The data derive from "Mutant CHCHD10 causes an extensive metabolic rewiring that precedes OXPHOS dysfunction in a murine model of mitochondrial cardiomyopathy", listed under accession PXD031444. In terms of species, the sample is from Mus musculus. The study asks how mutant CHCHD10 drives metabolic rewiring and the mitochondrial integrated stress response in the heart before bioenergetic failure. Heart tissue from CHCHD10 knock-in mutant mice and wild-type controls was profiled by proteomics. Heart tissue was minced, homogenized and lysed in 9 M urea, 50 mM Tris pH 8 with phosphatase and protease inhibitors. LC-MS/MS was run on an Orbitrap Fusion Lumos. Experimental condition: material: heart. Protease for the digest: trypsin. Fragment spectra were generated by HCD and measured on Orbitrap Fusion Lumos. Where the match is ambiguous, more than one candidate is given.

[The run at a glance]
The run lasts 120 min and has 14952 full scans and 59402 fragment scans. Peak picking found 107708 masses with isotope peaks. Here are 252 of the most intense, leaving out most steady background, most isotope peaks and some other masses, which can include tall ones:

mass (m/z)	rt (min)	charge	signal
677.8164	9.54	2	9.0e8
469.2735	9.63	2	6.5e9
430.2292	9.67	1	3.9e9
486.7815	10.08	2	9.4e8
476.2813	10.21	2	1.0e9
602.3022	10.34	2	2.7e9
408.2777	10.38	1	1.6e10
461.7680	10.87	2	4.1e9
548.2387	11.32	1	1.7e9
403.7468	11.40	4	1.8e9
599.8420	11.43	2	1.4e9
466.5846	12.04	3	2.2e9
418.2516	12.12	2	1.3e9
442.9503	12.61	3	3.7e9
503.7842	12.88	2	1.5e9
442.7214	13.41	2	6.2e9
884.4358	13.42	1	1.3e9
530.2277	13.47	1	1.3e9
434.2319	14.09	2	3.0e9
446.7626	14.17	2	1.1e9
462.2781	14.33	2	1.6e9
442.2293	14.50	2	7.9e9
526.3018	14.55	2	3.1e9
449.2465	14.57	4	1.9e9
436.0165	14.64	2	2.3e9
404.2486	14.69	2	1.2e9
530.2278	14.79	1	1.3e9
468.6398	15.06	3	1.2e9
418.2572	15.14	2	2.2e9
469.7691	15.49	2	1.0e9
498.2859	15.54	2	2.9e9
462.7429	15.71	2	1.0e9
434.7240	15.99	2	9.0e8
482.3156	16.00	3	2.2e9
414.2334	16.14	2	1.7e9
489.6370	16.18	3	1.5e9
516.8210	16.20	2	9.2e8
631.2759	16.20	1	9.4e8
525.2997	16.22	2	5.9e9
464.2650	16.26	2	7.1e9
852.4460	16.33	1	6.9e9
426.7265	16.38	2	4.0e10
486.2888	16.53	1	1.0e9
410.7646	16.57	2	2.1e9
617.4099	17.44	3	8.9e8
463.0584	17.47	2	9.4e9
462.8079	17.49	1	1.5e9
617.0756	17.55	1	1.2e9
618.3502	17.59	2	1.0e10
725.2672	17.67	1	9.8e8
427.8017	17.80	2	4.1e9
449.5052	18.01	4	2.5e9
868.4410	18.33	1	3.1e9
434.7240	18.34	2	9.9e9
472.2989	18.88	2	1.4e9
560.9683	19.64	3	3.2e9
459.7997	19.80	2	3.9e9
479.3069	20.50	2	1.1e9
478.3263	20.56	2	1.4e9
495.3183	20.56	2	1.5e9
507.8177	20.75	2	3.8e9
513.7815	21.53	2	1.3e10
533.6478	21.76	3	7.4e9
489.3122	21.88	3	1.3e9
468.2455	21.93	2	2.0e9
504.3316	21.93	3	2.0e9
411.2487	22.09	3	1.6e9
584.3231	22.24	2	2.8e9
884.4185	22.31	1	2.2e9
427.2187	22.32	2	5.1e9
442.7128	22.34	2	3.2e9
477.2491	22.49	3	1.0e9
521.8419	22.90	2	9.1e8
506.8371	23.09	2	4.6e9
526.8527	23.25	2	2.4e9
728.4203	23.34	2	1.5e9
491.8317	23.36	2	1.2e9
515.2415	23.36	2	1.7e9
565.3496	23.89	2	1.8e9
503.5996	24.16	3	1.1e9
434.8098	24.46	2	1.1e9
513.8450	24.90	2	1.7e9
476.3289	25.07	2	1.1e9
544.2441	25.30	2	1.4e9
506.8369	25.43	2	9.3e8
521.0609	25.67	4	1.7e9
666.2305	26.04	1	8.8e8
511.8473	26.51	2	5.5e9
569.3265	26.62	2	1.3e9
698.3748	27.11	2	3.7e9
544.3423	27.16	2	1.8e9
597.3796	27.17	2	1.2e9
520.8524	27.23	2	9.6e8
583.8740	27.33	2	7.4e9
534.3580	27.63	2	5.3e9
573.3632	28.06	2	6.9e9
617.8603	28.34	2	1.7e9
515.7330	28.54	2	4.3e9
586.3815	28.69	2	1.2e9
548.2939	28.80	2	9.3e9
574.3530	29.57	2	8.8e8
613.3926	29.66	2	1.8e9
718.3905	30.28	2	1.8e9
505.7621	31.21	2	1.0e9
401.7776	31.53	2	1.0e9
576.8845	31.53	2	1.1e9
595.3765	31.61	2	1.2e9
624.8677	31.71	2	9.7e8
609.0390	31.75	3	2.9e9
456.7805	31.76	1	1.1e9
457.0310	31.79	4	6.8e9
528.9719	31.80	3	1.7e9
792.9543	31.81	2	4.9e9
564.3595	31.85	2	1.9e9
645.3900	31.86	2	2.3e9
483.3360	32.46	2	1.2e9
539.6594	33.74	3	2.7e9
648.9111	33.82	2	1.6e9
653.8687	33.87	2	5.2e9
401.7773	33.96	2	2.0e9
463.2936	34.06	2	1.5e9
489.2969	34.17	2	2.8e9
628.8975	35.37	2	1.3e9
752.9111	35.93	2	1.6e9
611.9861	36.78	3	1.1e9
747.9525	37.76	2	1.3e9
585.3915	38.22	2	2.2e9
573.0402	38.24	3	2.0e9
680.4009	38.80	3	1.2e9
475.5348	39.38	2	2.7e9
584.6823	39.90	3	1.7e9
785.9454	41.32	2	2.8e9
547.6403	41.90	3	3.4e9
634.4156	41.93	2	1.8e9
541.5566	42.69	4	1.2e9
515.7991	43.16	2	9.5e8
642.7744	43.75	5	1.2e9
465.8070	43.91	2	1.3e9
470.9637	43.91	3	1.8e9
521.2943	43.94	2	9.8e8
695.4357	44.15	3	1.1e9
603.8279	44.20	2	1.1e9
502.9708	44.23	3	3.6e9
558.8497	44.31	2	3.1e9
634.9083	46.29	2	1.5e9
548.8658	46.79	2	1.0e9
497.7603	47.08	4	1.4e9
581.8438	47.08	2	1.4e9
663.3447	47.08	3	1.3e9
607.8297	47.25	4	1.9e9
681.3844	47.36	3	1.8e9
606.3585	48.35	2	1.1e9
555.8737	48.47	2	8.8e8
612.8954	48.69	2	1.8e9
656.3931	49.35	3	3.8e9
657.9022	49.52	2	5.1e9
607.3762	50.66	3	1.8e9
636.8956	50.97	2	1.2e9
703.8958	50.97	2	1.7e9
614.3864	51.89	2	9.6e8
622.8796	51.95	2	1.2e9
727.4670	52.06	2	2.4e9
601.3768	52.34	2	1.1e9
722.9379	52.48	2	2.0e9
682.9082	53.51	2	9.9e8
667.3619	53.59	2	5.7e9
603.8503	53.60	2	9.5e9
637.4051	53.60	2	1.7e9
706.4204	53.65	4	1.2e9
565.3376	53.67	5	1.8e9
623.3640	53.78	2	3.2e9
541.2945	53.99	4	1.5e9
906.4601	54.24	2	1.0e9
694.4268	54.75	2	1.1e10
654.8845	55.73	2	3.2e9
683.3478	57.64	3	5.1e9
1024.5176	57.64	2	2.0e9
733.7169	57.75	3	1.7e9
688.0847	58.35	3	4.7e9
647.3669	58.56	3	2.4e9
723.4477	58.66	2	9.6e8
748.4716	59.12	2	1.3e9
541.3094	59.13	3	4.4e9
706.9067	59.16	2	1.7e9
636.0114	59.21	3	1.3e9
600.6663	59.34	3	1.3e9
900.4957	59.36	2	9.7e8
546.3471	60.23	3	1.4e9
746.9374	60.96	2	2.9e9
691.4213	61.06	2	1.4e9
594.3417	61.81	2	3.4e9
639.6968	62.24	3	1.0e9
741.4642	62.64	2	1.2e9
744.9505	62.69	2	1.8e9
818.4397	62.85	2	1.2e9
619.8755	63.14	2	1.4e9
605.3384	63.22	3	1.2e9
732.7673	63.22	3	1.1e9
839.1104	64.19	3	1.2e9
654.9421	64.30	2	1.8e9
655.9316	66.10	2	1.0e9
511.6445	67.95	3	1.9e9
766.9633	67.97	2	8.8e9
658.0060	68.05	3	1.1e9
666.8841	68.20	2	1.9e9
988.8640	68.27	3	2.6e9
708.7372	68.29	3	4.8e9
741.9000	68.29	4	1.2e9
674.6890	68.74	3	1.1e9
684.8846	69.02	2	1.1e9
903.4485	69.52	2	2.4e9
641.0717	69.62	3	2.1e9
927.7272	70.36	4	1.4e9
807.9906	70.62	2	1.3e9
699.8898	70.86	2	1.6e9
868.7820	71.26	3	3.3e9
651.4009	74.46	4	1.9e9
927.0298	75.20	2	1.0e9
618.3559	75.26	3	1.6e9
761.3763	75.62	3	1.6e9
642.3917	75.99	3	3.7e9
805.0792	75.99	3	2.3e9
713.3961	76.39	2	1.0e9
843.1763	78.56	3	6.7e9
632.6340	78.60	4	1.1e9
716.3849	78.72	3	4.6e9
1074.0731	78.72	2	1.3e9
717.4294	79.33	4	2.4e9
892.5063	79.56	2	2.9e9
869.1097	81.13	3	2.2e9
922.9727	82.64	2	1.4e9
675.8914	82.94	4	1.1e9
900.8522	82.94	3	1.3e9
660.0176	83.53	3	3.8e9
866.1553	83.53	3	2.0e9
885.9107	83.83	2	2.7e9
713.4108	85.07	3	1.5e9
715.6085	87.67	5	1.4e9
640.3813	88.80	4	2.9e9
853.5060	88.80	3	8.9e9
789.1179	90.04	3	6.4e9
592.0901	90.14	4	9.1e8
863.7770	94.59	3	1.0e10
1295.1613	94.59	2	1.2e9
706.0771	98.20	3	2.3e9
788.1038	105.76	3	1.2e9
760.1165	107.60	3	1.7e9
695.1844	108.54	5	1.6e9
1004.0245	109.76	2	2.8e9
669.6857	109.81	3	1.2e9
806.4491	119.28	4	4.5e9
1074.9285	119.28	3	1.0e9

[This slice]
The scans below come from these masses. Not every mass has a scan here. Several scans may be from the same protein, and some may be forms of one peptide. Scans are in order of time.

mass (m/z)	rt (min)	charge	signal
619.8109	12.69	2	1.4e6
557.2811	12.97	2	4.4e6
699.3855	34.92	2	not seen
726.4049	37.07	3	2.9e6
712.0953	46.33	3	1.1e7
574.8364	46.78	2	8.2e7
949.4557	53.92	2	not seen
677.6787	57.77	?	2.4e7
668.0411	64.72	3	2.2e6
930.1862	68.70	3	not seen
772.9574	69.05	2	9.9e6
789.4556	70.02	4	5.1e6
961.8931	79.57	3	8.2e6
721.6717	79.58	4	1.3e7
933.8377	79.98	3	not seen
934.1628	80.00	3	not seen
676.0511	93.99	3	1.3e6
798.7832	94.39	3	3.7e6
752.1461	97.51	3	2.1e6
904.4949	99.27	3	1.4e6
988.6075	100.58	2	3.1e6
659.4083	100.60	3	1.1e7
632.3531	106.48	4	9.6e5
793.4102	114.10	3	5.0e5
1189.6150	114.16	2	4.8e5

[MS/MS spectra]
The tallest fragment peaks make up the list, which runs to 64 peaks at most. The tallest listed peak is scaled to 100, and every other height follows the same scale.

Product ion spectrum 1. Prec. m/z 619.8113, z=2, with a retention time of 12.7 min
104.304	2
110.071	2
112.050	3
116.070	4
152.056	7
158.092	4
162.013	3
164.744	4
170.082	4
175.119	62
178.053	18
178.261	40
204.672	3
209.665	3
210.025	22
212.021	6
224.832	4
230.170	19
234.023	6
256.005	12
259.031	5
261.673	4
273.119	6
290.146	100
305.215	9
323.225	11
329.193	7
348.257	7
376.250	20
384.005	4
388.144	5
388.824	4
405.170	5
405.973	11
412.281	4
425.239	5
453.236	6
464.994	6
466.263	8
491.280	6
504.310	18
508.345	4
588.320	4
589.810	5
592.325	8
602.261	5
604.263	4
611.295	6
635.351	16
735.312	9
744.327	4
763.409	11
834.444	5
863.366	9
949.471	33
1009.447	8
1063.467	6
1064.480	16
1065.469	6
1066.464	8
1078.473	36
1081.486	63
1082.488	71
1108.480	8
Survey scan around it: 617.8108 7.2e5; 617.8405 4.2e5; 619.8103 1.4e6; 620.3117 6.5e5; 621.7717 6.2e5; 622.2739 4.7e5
Top candidate: (tmtpro)-AQMQADDR 99%
From: Ubiquitin conjugation factor E4 B (Ube4b, Q9ES00)
Ions assigned: y2 at 290.146; y1 at 175.119; b6 at 949.471; b1 at 376.250; b2 at 504.310; b3 at 635.351; b4 at 763.409; y6 at 735.312; cleaved tag at 305.215; y7 at 863.366; a1 at 348.257; y2-NH3 at 273.119; parent-NH3++ at 611.295; y3 at 405.170; y3-NH3 at 388.144; b5 at 834.444; y1-NH3 at 158.092; y5 at 604.263

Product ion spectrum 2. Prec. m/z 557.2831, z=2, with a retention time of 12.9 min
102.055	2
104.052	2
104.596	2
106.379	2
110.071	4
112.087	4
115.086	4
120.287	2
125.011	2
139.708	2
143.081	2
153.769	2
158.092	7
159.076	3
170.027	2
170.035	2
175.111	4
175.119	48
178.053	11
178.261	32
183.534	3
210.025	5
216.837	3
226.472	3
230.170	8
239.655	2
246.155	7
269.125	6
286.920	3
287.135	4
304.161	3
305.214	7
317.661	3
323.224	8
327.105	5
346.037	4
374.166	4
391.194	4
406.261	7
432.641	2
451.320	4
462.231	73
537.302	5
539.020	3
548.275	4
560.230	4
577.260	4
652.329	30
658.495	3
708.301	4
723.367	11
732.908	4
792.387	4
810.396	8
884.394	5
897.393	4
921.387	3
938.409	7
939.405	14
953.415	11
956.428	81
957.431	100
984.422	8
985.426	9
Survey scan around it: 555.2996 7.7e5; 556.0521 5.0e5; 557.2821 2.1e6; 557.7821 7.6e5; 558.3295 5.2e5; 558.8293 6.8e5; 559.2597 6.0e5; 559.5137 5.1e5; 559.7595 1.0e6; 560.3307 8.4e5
Top candidate: (tmtpro)-TMDASER 99%
From: Aldehyde dehydrogenase 1A1 (Aldh1a1, P24549) (or a close relative)
Ions assigned: y4 at 462.231; y1 at 175.119; b3 at 652.329; b4 at 723.367; b5 at 810.396; b1 at 406.261; y1-NH3 at 158.092; cleaved tag at 305.214; b2 at 537.302; immonium R-NH3 at 112.087; y3 at 391.194; y3-NH3 at 374.166; y5 at 577.260; y5-NH3 at 560.230; b5-H2O at 792.387; y2-NH3 at 287.135; parent-H2O++ at 548.275; y6 at 708.301; y2 at 304.161; immonium E at 102.055; immonium M at 104.052

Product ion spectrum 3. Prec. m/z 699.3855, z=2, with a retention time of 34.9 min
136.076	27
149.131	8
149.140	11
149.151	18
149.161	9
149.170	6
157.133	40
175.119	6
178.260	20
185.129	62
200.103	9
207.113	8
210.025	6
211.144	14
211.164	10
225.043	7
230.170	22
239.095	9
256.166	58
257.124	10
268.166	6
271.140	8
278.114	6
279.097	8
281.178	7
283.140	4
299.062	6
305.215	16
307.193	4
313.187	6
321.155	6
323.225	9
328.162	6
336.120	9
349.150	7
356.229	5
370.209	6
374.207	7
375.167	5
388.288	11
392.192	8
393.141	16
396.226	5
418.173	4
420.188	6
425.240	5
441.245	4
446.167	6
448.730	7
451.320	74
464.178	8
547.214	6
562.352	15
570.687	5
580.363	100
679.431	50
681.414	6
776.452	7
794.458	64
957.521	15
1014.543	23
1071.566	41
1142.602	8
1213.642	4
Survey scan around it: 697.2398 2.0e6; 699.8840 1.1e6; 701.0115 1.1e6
Top candidate: ALAAGGYDVEK(tmtpro) 99%
From: Histone H1.5 (H1-5, P43276)
Ions assigned: y2 at 580.363; y1 at 451.320; y4 at 794.458; b2 at 185.129; b3 at 256.166; y3 at 679.431; y7 at 1071.566; a2 at 157.133; immonium Y at 136.076; y6 at 1014.543; cleaved tag at 305.215; internal-GGYD at 393.141; y2-H2O at 562.352; y5 at 957.521; internal-AAGG at 257.124; internal-AAG at 200.103; internal-GYD at 336.120; y8 at 1142.602; internal-YD at 279.097; y4-H2O at 776.452; internal-AGGY at 349.150; internal-GGY at 278.114; internal-LAAG at 313.187; b6 at 441.245; y9 at 1213.642

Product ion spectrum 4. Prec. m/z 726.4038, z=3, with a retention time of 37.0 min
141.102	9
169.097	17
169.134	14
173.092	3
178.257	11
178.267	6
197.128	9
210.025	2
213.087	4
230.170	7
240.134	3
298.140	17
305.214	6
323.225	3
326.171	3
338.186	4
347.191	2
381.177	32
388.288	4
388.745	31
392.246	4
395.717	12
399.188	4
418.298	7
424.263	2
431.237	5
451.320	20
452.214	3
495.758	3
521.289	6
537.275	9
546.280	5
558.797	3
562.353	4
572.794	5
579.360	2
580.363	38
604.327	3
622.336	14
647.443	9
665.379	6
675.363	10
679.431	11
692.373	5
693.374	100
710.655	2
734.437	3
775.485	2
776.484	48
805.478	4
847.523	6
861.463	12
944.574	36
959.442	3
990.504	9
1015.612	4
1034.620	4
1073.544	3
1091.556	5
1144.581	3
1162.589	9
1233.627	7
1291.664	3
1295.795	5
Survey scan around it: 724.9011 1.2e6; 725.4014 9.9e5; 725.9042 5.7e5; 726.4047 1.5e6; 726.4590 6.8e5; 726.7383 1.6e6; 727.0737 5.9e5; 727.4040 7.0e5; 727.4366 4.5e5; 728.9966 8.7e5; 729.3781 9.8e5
Top candidate: (tmtpro)-SETAPAETAAPAPVEK(tmtpro) 99%
From: Histone H1.5 (H1-5, P43276)
Ions assigned: b4 at 693.374; y4 at 776.484; y2 at 580.363; y6 at 944.574; y4++ at 388.745; y1 at 451.320; internal-PAE at 298.140; internal-AP at 169.097; internal-PV-CO at 169.134; b3 at 622.336; b6 at 861.463; y3 at 679.431; b4-H2O at 675.363; b9 at 1162.589; internal-PV at 197.128; internal-AP-CO at 141.102; b7 at 990.504; b10 at 1233.627; y5 at 847.523; b2 at 521.289; a4 at 665.379; cleaved tag at 305.214; b8 at 1091.556; y2-H2O at 562.353; internal-ETAP at 399.188; y7 at 1015.612; b1 at 392.246; b8-H2O at 1073.544; internal-PVE at 326.171; internal-APA at 240.134; b9-H2O at 1144.581; b3-H2O at 604.327; internal-TA at 173.092; y5++ at 424.263

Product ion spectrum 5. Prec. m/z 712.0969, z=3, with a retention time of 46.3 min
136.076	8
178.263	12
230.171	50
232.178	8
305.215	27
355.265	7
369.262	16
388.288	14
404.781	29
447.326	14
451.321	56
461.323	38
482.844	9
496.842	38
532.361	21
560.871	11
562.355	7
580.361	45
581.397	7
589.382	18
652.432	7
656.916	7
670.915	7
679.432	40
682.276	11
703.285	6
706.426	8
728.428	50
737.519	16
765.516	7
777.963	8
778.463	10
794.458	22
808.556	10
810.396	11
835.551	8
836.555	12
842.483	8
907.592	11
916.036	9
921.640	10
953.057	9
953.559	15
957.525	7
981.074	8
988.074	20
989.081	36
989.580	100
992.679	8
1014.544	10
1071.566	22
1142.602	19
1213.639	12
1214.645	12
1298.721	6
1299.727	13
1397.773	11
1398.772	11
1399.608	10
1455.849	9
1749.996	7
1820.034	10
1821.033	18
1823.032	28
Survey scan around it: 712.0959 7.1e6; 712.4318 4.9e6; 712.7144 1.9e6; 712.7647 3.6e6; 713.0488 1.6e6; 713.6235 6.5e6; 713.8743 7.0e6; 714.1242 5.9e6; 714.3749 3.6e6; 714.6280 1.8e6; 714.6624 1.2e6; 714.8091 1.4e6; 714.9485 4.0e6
Against scan 3, this peptide measures about 736.51 Da heavier. Shared peaks include scan 3's y2, y3, y4, y5, y6, y7, y8 and y9. Moved by the same mass: scan 3's b2 to 921.640 (b3 here), b3 to 992.679 (b4 here).
Top candidate: (tmtpro)-K(tmtpro)ALAAGGYDVEK(tmtpro) 99%
From: Histone H1.5 (H1-5, P43276)
Ions assigned: y1 at 451.321; b9++ at 728.428; y2 at 580.361; y3 at 679.432; b4++ at 496.842; b3++ at 461.323; b2++ at 404.781; cleaved tag at 305.215; y7 at 1071.566; y4 at 794.458; b5++ at 532.361; y8 at 1142.602; b7++ at 589.382; b1++ at 369.262; b1 at 737.519; y9 isotope at 1214.645; y9 at 1213.639; b6++ at 560.871; y11 isotope at 1398.772; y11 at 1397.773; b10++ isotope at 778.463; y6 at 1014.544; b2 at 808.556; b3 at 921.640; b9 at 1455.849; b4 at 992.679; parent-NH3+++ at 706.426; immonium Y at 136.076; b11++ at 842.483; b10++ at 777.963; y5 at 957.525; y2-H2O at 562.355; b8++ at 670.915

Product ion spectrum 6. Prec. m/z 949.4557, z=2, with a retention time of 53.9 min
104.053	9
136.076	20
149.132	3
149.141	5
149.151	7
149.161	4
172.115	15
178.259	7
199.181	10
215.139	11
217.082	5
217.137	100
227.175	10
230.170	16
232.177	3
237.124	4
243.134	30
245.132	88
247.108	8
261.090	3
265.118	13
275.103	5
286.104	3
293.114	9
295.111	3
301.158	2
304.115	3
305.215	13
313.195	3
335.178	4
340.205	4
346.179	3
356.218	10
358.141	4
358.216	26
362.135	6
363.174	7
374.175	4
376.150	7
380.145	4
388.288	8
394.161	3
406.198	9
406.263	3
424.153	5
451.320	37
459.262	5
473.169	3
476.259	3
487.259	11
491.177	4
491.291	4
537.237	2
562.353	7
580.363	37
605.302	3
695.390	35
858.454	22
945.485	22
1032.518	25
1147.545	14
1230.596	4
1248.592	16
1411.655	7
Top candidate: MLLEYTDSSYDEK(tmtpro) 99%
From: Glutathione S-transferase Mu 1 (Gstm1, P10649)
Ions assigned: a2 at 217.137; b2 at 245.132; y1 at 451.320; y2 at 580.363; y3 at 695.390; internal-LE at 243.134; b3 at 358.216; y6 at 1032.518; y4 at 858.454; y5 at 945.485; immonium Y at 136.076; y8 at 1248.592; y7 at 1147.545; internal-YT at 265.118; cleaved tag at 305.215; internal-LE-CO at 215.139; b4 at 487.259; internal-LLE at 356.218; internal-LL at 227.175; internal-LL-CO at 199.181; internal-EY at 293.114; internal-LEY at 406.198; immonium M at 104.053; internal-YT-H2O at 247.108; y2-H2O at 562.353; y9 at 1411.655; internal-EYT-H2O at 376.150; internal-YTD-H2O at 362.135; internal-EY-H2O at 275.103; internal-TD at 217.082; a4 at 459.262; internal-YTD at 380.145; b3-H2O at 340.205; internal-YT-CO at 237.124; internal-TDS-H2O at 286.104; internal-TDS at 304.115; internal-EYT at 394.161

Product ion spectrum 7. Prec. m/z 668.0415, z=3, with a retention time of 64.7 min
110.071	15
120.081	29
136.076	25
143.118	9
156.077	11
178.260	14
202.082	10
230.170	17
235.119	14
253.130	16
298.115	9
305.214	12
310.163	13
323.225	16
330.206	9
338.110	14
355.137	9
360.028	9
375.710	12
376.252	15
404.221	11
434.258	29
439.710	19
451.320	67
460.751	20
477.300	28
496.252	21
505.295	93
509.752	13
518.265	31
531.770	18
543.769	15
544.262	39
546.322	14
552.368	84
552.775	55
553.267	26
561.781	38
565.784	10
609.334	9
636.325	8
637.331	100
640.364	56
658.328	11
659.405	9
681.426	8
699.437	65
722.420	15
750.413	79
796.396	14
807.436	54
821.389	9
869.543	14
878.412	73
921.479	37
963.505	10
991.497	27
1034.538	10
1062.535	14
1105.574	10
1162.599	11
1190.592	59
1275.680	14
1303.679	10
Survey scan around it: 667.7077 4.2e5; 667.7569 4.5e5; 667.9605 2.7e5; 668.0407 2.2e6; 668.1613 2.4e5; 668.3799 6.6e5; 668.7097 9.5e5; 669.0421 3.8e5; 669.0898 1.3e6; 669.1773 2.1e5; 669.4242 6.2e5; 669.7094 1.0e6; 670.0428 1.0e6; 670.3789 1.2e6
Top candidate: RANNTTYGLAAGLFTK(tmtpro) 99%
From: Aldehyde dehydrogenase 1A1 (Aldh1a1, P24549)
Ions assigned: y2 at 552.368; b8 at 878.412; y1 at 451.320; y3 at 699.437; b12 at 1190.592; immonium F at 120.081; b9 at 991.497; immonium Y at 136.076; b9++ at 496.252; b8++ at 439.710; b10++ at 531.770; a13 at 1275.680; y5 at 869.543; b10 at 1062.535; cleaved tag at 305.214; a12 at 1162.599; b6 at 658.328; a9 at 963.505; a10 at 1034.538; b13 at 1303.679; b7 at 821.389; y3-H2O at 681.426

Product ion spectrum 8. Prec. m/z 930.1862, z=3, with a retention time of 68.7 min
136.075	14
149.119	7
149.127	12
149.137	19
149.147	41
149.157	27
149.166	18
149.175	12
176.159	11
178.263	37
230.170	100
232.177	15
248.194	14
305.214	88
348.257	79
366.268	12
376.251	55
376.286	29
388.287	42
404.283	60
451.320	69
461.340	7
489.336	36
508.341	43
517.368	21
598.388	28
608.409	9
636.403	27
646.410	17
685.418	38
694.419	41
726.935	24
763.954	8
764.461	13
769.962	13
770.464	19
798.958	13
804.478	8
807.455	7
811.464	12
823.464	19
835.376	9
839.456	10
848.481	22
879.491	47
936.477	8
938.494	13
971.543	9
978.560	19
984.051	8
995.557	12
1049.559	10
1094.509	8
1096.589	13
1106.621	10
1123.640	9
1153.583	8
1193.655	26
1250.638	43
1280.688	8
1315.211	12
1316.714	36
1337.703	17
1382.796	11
Top candidate: (tmtpro)-ALFQDVQK(tmtpro)PSQDEWGK(tmtpro) 99%
From: Ferritin light chain 1 (Ftl1, P29391)
Ions assigned: cleaved tag at 305.214; a1 at 348.257; y1 at 451.320; b1 at 376.251; b5 at 879.491; y8 at 1250.638; y2 at 508.341; y3 at 694.419; b2 at 489.336; b3 at 636.403; b8++ isotope at 770.464; y4 at 823.464; b6 at 978.560; b4 at 764.461; y5 at 938.494; b8++ at 769.962; b7 at 1106.621; a3 at 608.409; y7 at 1153.583; a2 at 461.340
Likely also present: (tmtpro)-VIEGTK(tmtpro)TDGSPTFYSFK(tmtpro) (3+), giving b2 at 517.368; y2 at 598.388; b3 at 646.410; y3 at 685.418; b5 at 804.478; y4 at 848.481; y5 at 995.557; y7 at 1193.655; y8 at 1280.688; y9 at 1337.703

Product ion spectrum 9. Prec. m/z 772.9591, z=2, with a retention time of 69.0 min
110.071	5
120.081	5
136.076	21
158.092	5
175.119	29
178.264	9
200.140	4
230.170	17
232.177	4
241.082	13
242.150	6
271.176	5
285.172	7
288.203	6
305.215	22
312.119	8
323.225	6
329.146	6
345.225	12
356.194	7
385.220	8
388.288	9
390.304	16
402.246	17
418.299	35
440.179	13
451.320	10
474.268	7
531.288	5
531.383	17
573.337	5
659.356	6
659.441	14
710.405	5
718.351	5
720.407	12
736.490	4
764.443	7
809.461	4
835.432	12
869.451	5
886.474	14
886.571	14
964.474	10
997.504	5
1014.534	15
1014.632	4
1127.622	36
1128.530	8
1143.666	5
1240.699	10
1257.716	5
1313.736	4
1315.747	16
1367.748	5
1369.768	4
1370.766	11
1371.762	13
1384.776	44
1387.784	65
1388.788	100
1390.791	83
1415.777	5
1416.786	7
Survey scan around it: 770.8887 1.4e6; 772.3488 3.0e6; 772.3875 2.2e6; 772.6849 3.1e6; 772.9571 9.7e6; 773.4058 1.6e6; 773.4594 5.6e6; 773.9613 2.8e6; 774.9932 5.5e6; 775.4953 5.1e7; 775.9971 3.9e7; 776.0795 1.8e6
Top candidate: (tmtpro)-LLQNIQENIR 99%
From: Immunity-related GTPase family M protein 1 (Irgm1, Q60766)
Ions assigned: y9 at 1127.622; b1 at 418.299; y1 at 175.119; cleaved tag at 305.215; y3 at 402.246; b2 at 531.383; a1 at 390.304; y8 at 1014.534; b3 at 659.441; b5 at 886.571; y7 at 886.474; b8-NH3 at 1240.699; y3-NH3 at 385.220; internal-LQN at 356.194; parent-NH3++ at 764.443; y2 at 288.203; y7-NH3 at 869.451; b8 at 1257.716; y4 at 531.288; b7 at 1143.666; y8-NH3 at 997.504; y1-NH3 at 158.092; y2-NH3 at 271.176; b6 at 1014.632

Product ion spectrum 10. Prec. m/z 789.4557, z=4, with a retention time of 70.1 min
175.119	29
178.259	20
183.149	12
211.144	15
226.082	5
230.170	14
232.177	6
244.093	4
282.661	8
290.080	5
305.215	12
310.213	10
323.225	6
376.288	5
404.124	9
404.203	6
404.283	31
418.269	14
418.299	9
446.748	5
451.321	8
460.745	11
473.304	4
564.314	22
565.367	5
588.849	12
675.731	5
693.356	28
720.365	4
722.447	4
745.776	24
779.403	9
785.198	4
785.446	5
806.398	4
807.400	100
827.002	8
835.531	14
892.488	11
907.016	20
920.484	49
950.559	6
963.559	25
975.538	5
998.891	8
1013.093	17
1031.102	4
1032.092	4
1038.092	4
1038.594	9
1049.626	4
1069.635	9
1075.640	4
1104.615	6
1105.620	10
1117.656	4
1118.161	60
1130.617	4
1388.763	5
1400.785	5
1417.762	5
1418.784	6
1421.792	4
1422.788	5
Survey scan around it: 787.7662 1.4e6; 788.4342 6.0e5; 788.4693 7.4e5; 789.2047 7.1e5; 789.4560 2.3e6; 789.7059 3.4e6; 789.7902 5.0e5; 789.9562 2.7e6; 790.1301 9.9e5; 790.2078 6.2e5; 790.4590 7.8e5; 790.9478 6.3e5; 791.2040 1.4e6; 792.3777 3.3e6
Top candidate: (tmtpro)-VC(cam)ENIPIVLC(cam)GNK(tmtpro)VDIK(tmtpro)DR 99%
From: GTP-binding nuclear protein Ran (Ran, P62827)
Ions assigned: b4 at 807.400; y14++ at 1118.161; b5 at 920.484; b1 at 404.283; y1 at 175.119; b3 at 693.356; y11++ at 963.559; y14+++ at 745.776; b2 at 564.314; y10++ at 907.016; y12++ at 1013.093; internal-IP at 211.144; y4++ at 418.269; y4 at 835.531; internal-IP-CO at 183.149; cleaved tag at 305.215; a5 at 892.488; internal-PIV at 310.213; y13++ at 1069.635; internal-C(cam)EN at 404.124; a4 at 779.403; y9++ at 827.002; y5 at 950.559; a1 at 376.288; internal-EN-H2O at 226.082; parent-NH3++++ isotope at 785.446; y12+++ at 675.731; internal-C(cam)E at 290.080; internal-EN at 244.093; y3 at 722.447; y6 at 1049.626; parent-NH3++++ at 785.198; b7 at 1130.617

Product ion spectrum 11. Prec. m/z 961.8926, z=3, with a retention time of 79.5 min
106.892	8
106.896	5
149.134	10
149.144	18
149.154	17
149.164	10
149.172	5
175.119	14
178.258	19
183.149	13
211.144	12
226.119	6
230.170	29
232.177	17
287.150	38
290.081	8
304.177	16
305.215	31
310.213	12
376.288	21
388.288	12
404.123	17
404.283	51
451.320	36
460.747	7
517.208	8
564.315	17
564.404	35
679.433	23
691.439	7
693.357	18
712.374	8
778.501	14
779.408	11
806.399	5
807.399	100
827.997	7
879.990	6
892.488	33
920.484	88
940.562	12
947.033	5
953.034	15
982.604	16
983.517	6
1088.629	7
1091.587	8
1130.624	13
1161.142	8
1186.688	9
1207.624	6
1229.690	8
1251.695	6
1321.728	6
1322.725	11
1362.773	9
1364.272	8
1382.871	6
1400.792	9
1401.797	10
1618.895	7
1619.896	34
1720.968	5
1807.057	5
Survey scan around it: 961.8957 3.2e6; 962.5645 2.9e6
Relative to scan 10, this peptide measures about 271.14 Da lighter. Recurring here: that scan's b1, b2, b3, b4, b5 and b7. Moved by the same mass, divided by the ion's charge: scan 10's y3 to 451.320 (y1 here), y4 to 564.404 (y2 here), y5 to 679.433 (y3 here), y6 to 778.501 (y4 here), y9++ to 691.439 (y7++ here).
Top candidate: (tmtpro)-VC(cam)ENIPIVLC(cam)GNK(tmtpro)VDIK(tmtpro) 99%
From: GTP-binding nuclear protein Ran (Ran, P62827)
Ions assigned: b4 at 807.399; b5 at 920.484; b1 at 404.283; y1 at 451.320; y2 at 564.404; a5 at 892.488; cleaved tag at 305.215; y3 at 679.433; a1 at 376.288; b3 at 693.357; b2 at 564.315; internal-C(cam)EN at 404.123; y12++ at 982.604; y4 at 778.501; internal-IP-CO at 183.149; b7 at 1130.624; internal-IP at 211.144; internal-PIV at 310.213; a4 at 779.408; internal-C(cam)E at 290.081; internal-C(cam)ENI at 517.208; b8 at 1229.690; y7++ at 691.439; y9++ at 827.997

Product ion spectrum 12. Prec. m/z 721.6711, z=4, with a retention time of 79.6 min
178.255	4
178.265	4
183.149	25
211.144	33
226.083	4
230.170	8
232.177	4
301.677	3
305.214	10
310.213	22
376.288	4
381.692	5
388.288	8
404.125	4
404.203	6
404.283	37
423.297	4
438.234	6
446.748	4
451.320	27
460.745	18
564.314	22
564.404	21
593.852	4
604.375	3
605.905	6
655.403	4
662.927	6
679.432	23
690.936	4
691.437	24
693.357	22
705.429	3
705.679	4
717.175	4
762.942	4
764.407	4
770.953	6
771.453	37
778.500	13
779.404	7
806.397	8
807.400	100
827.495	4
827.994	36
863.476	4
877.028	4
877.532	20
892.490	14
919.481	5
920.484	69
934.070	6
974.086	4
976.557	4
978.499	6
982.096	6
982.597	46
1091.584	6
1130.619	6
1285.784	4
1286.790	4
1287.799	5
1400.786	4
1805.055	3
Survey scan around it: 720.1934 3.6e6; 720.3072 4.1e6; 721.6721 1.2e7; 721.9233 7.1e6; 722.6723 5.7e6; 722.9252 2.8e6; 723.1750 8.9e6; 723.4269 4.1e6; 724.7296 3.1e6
The same neutral mass as scan 11, in a different charge state and at about the same time. Recurring here: scan 11's b7, y1, y2, y3, y4, y7++, y9++ and y12++.
Top candidate: (tmtpro)-VC(cam)ENIPIVLC(cam)GNK(tmtpro)VDIK(tmtpro) 99%
From: GTP-binding nuclear protein Ran (Ran, P62827)
Ions assigned: b4 at 807.400; b5 at 920.484; y12++ at 982.597; b1 at 404.283; y8++ at 771.453; y9++ at 827.994; internal-IP at 211.144; y1 at 451.320; internal-IP-CO at 183.149; y7++ at 691.437; y3 at 679.432; b2 at 564.314; b3 at 693.357; internal-PIV at 310.213; y2 at 564.404; y10++ at 877.532; a5 at 892.490; y4 at 778.500; cleaved tag at 305.214; a4 at 779.404; y11++ at 934.070; b7 at 1130.619; y6++ at 662.927; y5++ at 605.905; a1 at 376.288; y12-NH3++ at 974.086; internal-C(cam)EN at 404.125; parent-H2O++++ at 717.175; y12+++ at 655.403; internal-IPIV at 423.297; internal-C(cam)GNK(tmtpro) at 764.407; y8-NH3++ at 762.942; internal-GNK(tmtpro) at 604.375

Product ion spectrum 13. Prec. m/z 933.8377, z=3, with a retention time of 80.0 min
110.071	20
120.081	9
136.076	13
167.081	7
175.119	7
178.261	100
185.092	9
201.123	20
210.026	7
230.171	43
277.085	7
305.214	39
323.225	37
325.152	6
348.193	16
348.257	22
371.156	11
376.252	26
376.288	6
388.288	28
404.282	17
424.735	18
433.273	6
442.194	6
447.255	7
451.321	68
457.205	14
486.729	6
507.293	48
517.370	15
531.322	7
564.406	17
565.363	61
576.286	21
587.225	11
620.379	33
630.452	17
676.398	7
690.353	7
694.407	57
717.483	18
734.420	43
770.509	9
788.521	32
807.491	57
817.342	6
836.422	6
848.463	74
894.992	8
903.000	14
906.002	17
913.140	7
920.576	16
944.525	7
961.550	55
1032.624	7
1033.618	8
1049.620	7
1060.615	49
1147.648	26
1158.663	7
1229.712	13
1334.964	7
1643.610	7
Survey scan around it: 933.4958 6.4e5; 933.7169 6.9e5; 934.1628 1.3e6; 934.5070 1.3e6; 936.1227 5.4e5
Top candidate: (tmtpro)-AMLNNLVSPSSGQM(ox)ELLENK(tmtpro) 99%
From: Protein HTATIP2 (Htatip2, Q9Z2G9)
Ions assigned: b5 at 848.463; y1 at 451.321; y2 at 565.363; y4 at 807.491; y3 at 694.407; b6 at 961.550; b7 at 1060.615; b2 at 507.293; b4 at 734.420; cleaved tag at 305.214; b3 at 620.379; b8 at 1147.648; b1 at 376.252; a1 at 348.257; y5 at 920.576; internal-PSSGQ at 457.205; internal-SP at 185.092; a7 isotope at 1033.618; y3-H2O at 676.398; internal-M(ox)E at 277.085; y6 at 1049.620; a7 at 1032.624; internal-SP-H2O at 167.081; b6-NH3 at 944.525

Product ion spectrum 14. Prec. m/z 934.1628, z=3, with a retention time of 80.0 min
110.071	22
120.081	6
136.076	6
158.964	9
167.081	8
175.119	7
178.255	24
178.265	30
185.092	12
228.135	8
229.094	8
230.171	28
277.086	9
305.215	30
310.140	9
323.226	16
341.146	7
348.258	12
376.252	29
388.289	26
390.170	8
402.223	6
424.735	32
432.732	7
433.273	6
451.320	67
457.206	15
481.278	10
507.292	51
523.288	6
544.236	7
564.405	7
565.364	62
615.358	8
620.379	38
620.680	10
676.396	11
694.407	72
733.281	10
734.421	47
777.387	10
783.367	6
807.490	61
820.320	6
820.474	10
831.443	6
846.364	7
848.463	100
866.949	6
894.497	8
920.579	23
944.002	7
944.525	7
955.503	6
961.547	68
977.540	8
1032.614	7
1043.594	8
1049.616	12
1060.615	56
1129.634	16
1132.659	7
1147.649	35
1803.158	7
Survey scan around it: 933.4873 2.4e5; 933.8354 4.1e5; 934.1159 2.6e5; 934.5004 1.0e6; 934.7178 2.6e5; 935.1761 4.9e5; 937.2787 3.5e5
Compared with scan 13, this peptide measures about 0.98 Da heavier. Shared peaks include scan 13's b7, b8, y1, y2, y3, y4, y5 and y6.
Top candidate: (tmtpro)-AMLNNLVSPSSGQ(deam)M(ox)ELLENK(tmtpro) 70% / (tmtpro)-AMLNNLVSPSSGQM(ox)ELLENK(tmtpro) as its M+1 isotope 15%
From: Protein HTATIP2 (Htatip2, Q9Z2G9)
Ions assigned (top candidate): b5 at 848.463; y3 at 694.407; b6 at 961.547; y1 at 451.320; y2 at 565.364; y4 at 807.490; b7 at 1060.615; b2 at 507.292; b4 at 734.421; b3 at 620.379; b8 at 1147.649; cleaved tag at 305.215; b1 at 376.252; y5 at 920.579; b8-H2O at 1129.634; internal-SP at 185.092; y6 at 1049.616; a1 at 348.258; y3-H2O at 676.396; internal-Q(deam)M(ox) at 277.086; internal-M(ox)EL at 390.170; internal-NN at 229.094; internal-SP-H2O at 167.081; b7-NH3 at 1043.594; internal-LN at 228.135; b6-NH3 at 944.525; y7-CH4SO at 1132.659; a7 at 1032.614; b5-NH3 at 831.443

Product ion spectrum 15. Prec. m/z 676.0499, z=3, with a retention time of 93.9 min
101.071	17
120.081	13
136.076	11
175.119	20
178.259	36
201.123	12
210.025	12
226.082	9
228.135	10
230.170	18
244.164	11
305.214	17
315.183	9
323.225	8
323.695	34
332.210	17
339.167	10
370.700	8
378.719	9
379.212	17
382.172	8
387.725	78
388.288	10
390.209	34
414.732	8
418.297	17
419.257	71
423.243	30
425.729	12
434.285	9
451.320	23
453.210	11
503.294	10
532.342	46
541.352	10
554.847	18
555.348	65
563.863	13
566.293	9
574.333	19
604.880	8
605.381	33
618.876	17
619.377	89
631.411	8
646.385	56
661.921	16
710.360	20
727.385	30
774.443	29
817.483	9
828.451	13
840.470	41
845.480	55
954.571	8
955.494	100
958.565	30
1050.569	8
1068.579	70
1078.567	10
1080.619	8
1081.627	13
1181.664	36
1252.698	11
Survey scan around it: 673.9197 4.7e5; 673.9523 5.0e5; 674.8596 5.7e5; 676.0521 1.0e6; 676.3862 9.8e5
Top candidate: (tmtpro)-NLNQALLDLH(ox)ALGSAR 90%
From: Ferritin light chain 1 (Ftl1, P29391)
Ions assigned: y9 at 955.494; b1 at 419.257; y10 at 1068.579; b3 at 646.385; b5 at 845.480; b2 at 532.342; y8 at 840.470; y11 at 1181.664; y4 at 390.209; y7 at 727.385; b6 at 958.565; b4 at 774.443; y1 at 175.119; y7-NH3 at 710.360; y6 at 574.333; immonium Q at 101.071; cleaved tag at 305.214; b5-NH3 at 828.451; internal-DLH(ox)A at 453.210; y12 at 1252.698; y5 at 503.294; internal-LN at 228.135; a5 at 817.483; internal-DLH(ox) at 382.172; y10-H2O at 1050.569

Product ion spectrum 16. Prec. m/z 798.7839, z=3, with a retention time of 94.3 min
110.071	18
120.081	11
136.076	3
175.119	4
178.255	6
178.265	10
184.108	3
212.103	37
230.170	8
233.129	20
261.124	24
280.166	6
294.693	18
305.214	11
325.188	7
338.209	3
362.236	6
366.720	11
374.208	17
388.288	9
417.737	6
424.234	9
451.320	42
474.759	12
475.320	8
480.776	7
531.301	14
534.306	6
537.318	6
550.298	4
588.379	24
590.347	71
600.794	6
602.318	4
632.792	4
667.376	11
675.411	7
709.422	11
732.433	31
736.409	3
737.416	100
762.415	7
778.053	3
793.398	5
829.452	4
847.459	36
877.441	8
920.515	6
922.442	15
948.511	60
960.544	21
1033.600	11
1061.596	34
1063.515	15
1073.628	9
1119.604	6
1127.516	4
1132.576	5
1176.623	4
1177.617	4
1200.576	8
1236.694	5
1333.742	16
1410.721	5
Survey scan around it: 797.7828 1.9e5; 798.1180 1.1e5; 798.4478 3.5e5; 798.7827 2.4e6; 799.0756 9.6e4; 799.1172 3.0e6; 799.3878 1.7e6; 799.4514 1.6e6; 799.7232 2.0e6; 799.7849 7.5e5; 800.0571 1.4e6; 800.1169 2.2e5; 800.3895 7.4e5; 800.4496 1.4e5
Top candidate: (tmtpro)-GLDFPNLPYLIDGSHK(tmtpro) 99%
From: Glutathione S-transferase Mu 1 (Gstm1, P10649) (or a close relative)
Ions assigned: b4 at 737.416; b3 at 590.347; b6 at 948.511; y1 at 451.320; internal-PN at 212.103; y5 at 847.459; b7 at 1061.596; y4 at 732.433; y2 at 588.379; internal-PY at 261.124; y6 at 960.544; internal-PY-CO at 233.129; y2++ at 294.693; immonium H at 110.071; internal-LPY at 374.208; y9 at 1333.742; y4++ at 366.720; immonium F at 120.081; cleaved tag at 305.214; a4 at 709.422; y9++ at 667.376; a7 at 1033.600; y5++ at 424.234; y7 at 1073.628; b2 at 475.320; y6++ at 480.776; y3 at 675.411; internal-PNL at 325.188; y7++ at 537.318; b1 at 362.236; a6 at 920.515; y8 at 1236.694; internal-PYLID at 602.318; immonium Y at 136.076; internal-PN-CO at 184.108; y3++ at 338.209

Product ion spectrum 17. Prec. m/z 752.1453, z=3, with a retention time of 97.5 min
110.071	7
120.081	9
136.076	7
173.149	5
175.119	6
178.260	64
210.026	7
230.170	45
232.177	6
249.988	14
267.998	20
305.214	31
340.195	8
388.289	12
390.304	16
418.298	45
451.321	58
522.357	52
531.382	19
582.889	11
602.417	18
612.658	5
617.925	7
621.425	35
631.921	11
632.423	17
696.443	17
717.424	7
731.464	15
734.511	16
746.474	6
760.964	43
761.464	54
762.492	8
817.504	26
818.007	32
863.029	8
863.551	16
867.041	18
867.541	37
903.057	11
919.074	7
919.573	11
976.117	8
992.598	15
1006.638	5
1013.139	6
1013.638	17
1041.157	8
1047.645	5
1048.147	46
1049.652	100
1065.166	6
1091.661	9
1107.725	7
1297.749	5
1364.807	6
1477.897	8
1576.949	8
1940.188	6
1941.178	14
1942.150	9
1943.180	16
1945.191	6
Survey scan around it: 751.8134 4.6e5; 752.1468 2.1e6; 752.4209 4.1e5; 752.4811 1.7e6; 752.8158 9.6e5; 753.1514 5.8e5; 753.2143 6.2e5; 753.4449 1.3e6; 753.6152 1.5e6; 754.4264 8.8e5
Top candidate: (tmtpro)-LLAEK(tmtpro)VEEIVAK(tmtpro) 99%
From: Ubiquitin conjugation factor E4 B (Ube4b, Q9ES00)
Ions assigned: y1 at 451.321; b8++ isotope at 761.464; y2 at 522.357; b1 at 418.298; b8++ at 760.964; y3 at 621.425; y9-H2O++ at 818.007; cleaved tag at 305.214; b9++ at 817.504; b2 at 531.382; b3 at 602.417; b10++ at 867.041; b6++ isotope at 632.423; b7++ at 696.443; a1 at 390.304; y5 at 863.551; y4 at 734.511; b4 at 731.464; y6 at 992.598; b6++ at 631.921; y11++ isotope at 919.573; y7 at 1091.661; y8++ at 762.492; y11++ at 919.074; parent-NH3+++ at 746.474

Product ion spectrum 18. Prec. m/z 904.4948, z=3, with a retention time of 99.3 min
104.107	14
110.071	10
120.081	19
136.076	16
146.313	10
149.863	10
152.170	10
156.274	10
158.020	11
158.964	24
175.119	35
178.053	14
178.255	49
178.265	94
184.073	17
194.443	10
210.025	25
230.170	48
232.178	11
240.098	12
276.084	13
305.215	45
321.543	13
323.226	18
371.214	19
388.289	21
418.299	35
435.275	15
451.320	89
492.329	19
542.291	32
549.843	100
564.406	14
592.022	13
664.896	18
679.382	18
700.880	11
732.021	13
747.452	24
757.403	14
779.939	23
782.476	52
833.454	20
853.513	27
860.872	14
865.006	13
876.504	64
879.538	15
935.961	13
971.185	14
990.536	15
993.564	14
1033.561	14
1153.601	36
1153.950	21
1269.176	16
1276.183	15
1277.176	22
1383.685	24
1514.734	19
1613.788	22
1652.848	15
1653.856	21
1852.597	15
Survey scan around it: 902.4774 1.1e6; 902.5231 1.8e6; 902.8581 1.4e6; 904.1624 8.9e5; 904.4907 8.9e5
Top candidate: (tmtpro)-K(tmtpro)FVDVMTEYNEAQILFR 99%
From: Syntaxin-2 (Stx2, Q00262)
Ions assigned: b4++ at 549.843; y7 at 876.504; cleaved tag at 305.215; y9 at 1153.601; y1 at 175.119; y11 at 1383.685; y6 at 747.452; b8++ at 779.939; y13 at 1613.788; immonium F at 120.081; y12 at 1514.734; b3++ at 492.329; b6++ at 664.896; immonium Y at 136.076; b16++ at 1269.176; y3 at 435.275; y8 at 990.536

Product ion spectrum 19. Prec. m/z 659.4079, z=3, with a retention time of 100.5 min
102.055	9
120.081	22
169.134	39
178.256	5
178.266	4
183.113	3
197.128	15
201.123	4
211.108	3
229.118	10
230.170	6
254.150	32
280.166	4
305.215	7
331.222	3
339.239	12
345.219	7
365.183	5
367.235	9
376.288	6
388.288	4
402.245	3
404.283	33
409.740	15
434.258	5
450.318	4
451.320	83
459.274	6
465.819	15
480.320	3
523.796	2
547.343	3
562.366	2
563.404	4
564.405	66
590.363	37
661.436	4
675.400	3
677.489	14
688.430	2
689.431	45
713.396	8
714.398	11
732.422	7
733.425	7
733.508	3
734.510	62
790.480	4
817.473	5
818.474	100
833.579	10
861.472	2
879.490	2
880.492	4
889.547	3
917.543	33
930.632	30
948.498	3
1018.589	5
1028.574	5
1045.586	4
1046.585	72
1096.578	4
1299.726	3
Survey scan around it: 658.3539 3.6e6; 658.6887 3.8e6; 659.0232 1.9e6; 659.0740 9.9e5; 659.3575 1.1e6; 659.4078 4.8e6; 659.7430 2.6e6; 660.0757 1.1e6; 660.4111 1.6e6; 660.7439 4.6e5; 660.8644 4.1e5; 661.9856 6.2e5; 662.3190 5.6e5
Top candidate: (tmtpro)-VWVEVEPVGLLK(tmtpro) 99%
From: Cell surface glycoprotein MUC18 (Mcam, Q8R2Y2)
Ions assigned: b4 at 818.474; y1 at 451.320; b6 at 1046.585; y2 at 564.405; y4 at 734.510; b3 at 689.431; internal-PV-CO at 169.134; b2 at 590.363; b5 at 917.543; b1 at 404.283; internal-PVG at 254.150; y6 at 930.632; internal-PV at 197.128; y6++ at 465.819; y3 at 677.489; internal-VE at 229.118; y5 at 833.579; immonium E at 102.055; internal-PVGL at 367.235; cleaved tag at 305.215; a1 at 376.288; b6-H2O at 1028.574; a6 at 1018.589; a3 at 661.436; a4 at 790.480; internal-VE-CO at 201.123; a5 at 889.547; b9 at 1299.726; internal-PVGLL at 480.320; internal-VE-H2O at 211.108; a2 at 562.366
Likely also present: (tmtpro)-EIQGFFSFPVDNLR (3+), giving y3 at 402.245; b2 at 547.343; b3 at 675.400; y6 at 713.396; b4 at 732.422; b5 at 879.490

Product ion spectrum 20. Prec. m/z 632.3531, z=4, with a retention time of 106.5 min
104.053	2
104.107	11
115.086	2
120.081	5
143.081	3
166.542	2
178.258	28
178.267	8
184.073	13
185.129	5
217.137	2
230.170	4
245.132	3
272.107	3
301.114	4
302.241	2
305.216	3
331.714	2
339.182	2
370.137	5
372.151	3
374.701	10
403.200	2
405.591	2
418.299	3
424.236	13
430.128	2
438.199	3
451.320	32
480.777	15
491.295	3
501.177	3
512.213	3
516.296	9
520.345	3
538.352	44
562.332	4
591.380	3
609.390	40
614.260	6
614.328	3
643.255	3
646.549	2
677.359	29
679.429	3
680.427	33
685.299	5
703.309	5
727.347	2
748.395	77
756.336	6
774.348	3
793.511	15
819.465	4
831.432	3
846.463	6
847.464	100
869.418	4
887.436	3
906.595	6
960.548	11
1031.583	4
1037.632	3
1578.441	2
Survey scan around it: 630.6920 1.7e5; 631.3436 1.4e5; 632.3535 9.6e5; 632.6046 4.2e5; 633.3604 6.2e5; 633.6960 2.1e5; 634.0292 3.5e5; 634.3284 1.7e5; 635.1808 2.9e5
Top candidate: (tmtpro)-WADAVIAAGGDGTMLLAASK(tmtpro) 99%
From: NAD kinase 2, mitochondrial (Nadk2, Q8C5H8)
Ions assigned: b5 at 847.464; b4 at 748.395; y2 at 538.352; y3 at 609.390; y4 at 680.427; y1 at 451.320; b3 at 677.359; y5 at 793.511; b6 at 960.548; y6 at 906.595; internal-IA at 185.129; b2 at 562.332; internal-AGGD at 301.114; b7 at 1031.583; a5 at 819.465; b1 at 491.295; y7 at 1037.632; internal-AA at 143.081; cleaved tag at 305.216; internal-ML at 245.132; y2-H2O at 520.345; y3-H2O at 591.380; internal-GTML at 403.200; internal-ML-CO at 217.137; immonium M at 104.053; y4-H2O++ at 331.714; internal-AA-CO at 115.086

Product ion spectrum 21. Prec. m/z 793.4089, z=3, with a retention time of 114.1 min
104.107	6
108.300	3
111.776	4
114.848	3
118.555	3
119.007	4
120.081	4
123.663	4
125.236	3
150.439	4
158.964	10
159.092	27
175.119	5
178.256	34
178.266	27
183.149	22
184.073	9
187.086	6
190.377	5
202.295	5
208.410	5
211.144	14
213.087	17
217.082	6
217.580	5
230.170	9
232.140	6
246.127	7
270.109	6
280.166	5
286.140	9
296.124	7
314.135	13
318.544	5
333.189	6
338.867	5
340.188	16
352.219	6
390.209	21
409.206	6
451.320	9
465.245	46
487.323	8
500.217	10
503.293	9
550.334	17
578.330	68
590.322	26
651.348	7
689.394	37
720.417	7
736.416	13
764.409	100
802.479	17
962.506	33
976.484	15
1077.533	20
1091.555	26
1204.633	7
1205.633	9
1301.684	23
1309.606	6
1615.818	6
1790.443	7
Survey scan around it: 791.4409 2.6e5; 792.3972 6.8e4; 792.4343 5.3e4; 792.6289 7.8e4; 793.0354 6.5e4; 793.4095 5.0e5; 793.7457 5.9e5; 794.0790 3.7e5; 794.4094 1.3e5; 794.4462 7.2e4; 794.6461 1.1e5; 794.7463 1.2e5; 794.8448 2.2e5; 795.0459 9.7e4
Top candidate: (tmtpro)-C(cam)IWPDTPLEC(cam)IVSLGTGR 99%
From: Calcium-independent phospholipase A2-gamma (Pnpla8, Q8K1N1)
Ions assigned: b3 at 764.409; b2 at 578.330; b1 at 465.245; y7 at 689.394; y9 at 962.506; immonium W at 159.092; y6 at 590.322; y10 at 1091.555; y12 at 1301.684; internal-PL-CO at 183.149; y4 at 390.209; b6 at 1077.533; a2 at 550.334; y8 at 802.479; internal-PD at 213.087; internal-PLE at 340.188; b5 at 976.484; internal-PL at 211.144; internal-PDT at 314.135; a3 at 736.416; internal-WPDT at 500.217; y11 isotope at 1205.633; y5 at 503.293; y11 at 1204.633; internal-PDT-H2O at 296.124; y12++ at 651.348; internal-DT at 217.082; y3 at 333.189; y2 at 232.140; y1 at 175.119

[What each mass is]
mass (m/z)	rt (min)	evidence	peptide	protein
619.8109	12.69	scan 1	(tmtpro)-AQMQADDR	Ube4b
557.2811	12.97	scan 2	(tmtpro)-TMDASER	Aldh1a1 (or a close relative)
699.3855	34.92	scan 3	ALAAGGYDVEK(tmtpro)	H1-5
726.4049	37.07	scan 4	(tmtpro)-SETAPAETAAPAPVEK(tmtpro)	H1-5
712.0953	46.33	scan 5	(tmtpro)-K(tmtpro)ALAAGGYDVEK(tmtpro)	H1-5
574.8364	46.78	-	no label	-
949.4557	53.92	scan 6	MLLEYTDSSYDEK(tmtpro)	Gstm1
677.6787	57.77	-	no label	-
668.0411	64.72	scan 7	RANNTTYGLAAGLFTK(tmtpro)	Aldh1a1
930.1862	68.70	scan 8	(tmtpro)-ALFQDVQK(tmtpro)PSQDEWGK(tmtpro)	Ftl1
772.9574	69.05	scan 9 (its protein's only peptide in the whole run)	(tmtpro)-LLQNIQENIR	Irgm1 (rests on one peptide)
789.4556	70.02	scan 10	(tmtpro)-VC(cam)ENIPIVLC(cam)GNK(tmtpro)VDIK(tmtpro)DR	Ran
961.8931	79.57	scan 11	(tmtpro)-VC(cam)ENIPIVLC(cam)GNK(tmtpro)VDIK(tmtpro)	Ran
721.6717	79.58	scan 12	(tmtpro)-VC(cam)ENIPIVLC(cam)GNK(tmtpro)VDIK(tmtpro)	Ran
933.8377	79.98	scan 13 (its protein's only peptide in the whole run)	(tmtpro)-AMLNNLVSPSSGQM(ox)ELLENK(tmtpro)	Htatip2 (rests on one peptide)
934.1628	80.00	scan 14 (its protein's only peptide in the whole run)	(tmtpro)-AMLNNLVSPSSGQ(deam)M(ox)ELLENK(tmtpro) (uncertain)	Htatip2 (rests on one peptide)
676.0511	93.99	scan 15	(tmtpro)-NLNQALLDLH(ox)ALGSAR	Ftl1
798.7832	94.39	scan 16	(tmtpro)-GLDFPNLPYLIDGSHK(tmtpro)	Gstm1 (or a close relative)
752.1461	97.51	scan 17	(tmtpro)-LLAEK(tmtpro)VEEIVAK(tmtpro)	Ube4b
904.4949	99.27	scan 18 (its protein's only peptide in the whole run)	(tmtpro)-K(tmtpro)FVDVMTEYNEAQILFR	Stx2 (rests on one peptide)
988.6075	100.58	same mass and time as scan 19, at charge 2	(tmtpro)-VWVEVEPVGLLK(tmtpro)	Mcam
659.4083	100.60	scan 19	(tmtpro)-VWVEVEPVGLLK(tmtpro)	Mcam
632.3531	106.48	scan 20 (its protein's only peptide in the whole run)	(tmtpro)-WADAVIAAGGDGTMLLAASK(tmtpro)	Nadk2 (rests on one peptide)
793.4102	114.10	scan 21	(tmtpro)-C(cam)IWPDTPLEC(cam)IVSLGTGR	Pnpla8
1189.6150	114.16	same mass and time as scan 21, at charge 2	(tmtpro)-C(cam)IWPDTPLEC(cam)IVSLGTGR	Pnpla8

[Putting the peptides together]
- Scans 1 and 17: 2 peptides of Ubiquitin conjugation factor E4 B (Ube4b, Q9ES00). These scans cover residues 543-550 and 1077-1088 of its 1173 residues.
- Scans 2 and 7: 2 peptides of Aldehyde dehydrogenase 1A1 (Aldh1a1, P24549). These scans cover residues 79-85 and 420-435 of its 501 residues. 1 of the peptides could also come from a close relative.
- Scans 3, 4 and 5: 3 peptides of Histone H1.5 (H1-5, P43276). These scans cover residues 2-17 and 64-75 of its 223 residues.
- Scans 6 and 16: 2 peptides of Glutathione S-transferase Mu 1 (Gstm1, P10649). These scans cover residues 19-31 and 54-69 of its 218 residues. 1 of the peptides could also come from a close relative.
- Scans 8 and 15: 2 peptides of Ferritin light chain 1 (Ftl1, P29391). These scans cover residues 77-92 and 106-121 of its 183 residues.
- Scans 10, 11 and 12: 2 peptides of GTP-binding nuclear protein Ran (Ran, P62827). These scans cover residues 111-129 of its 216 residues.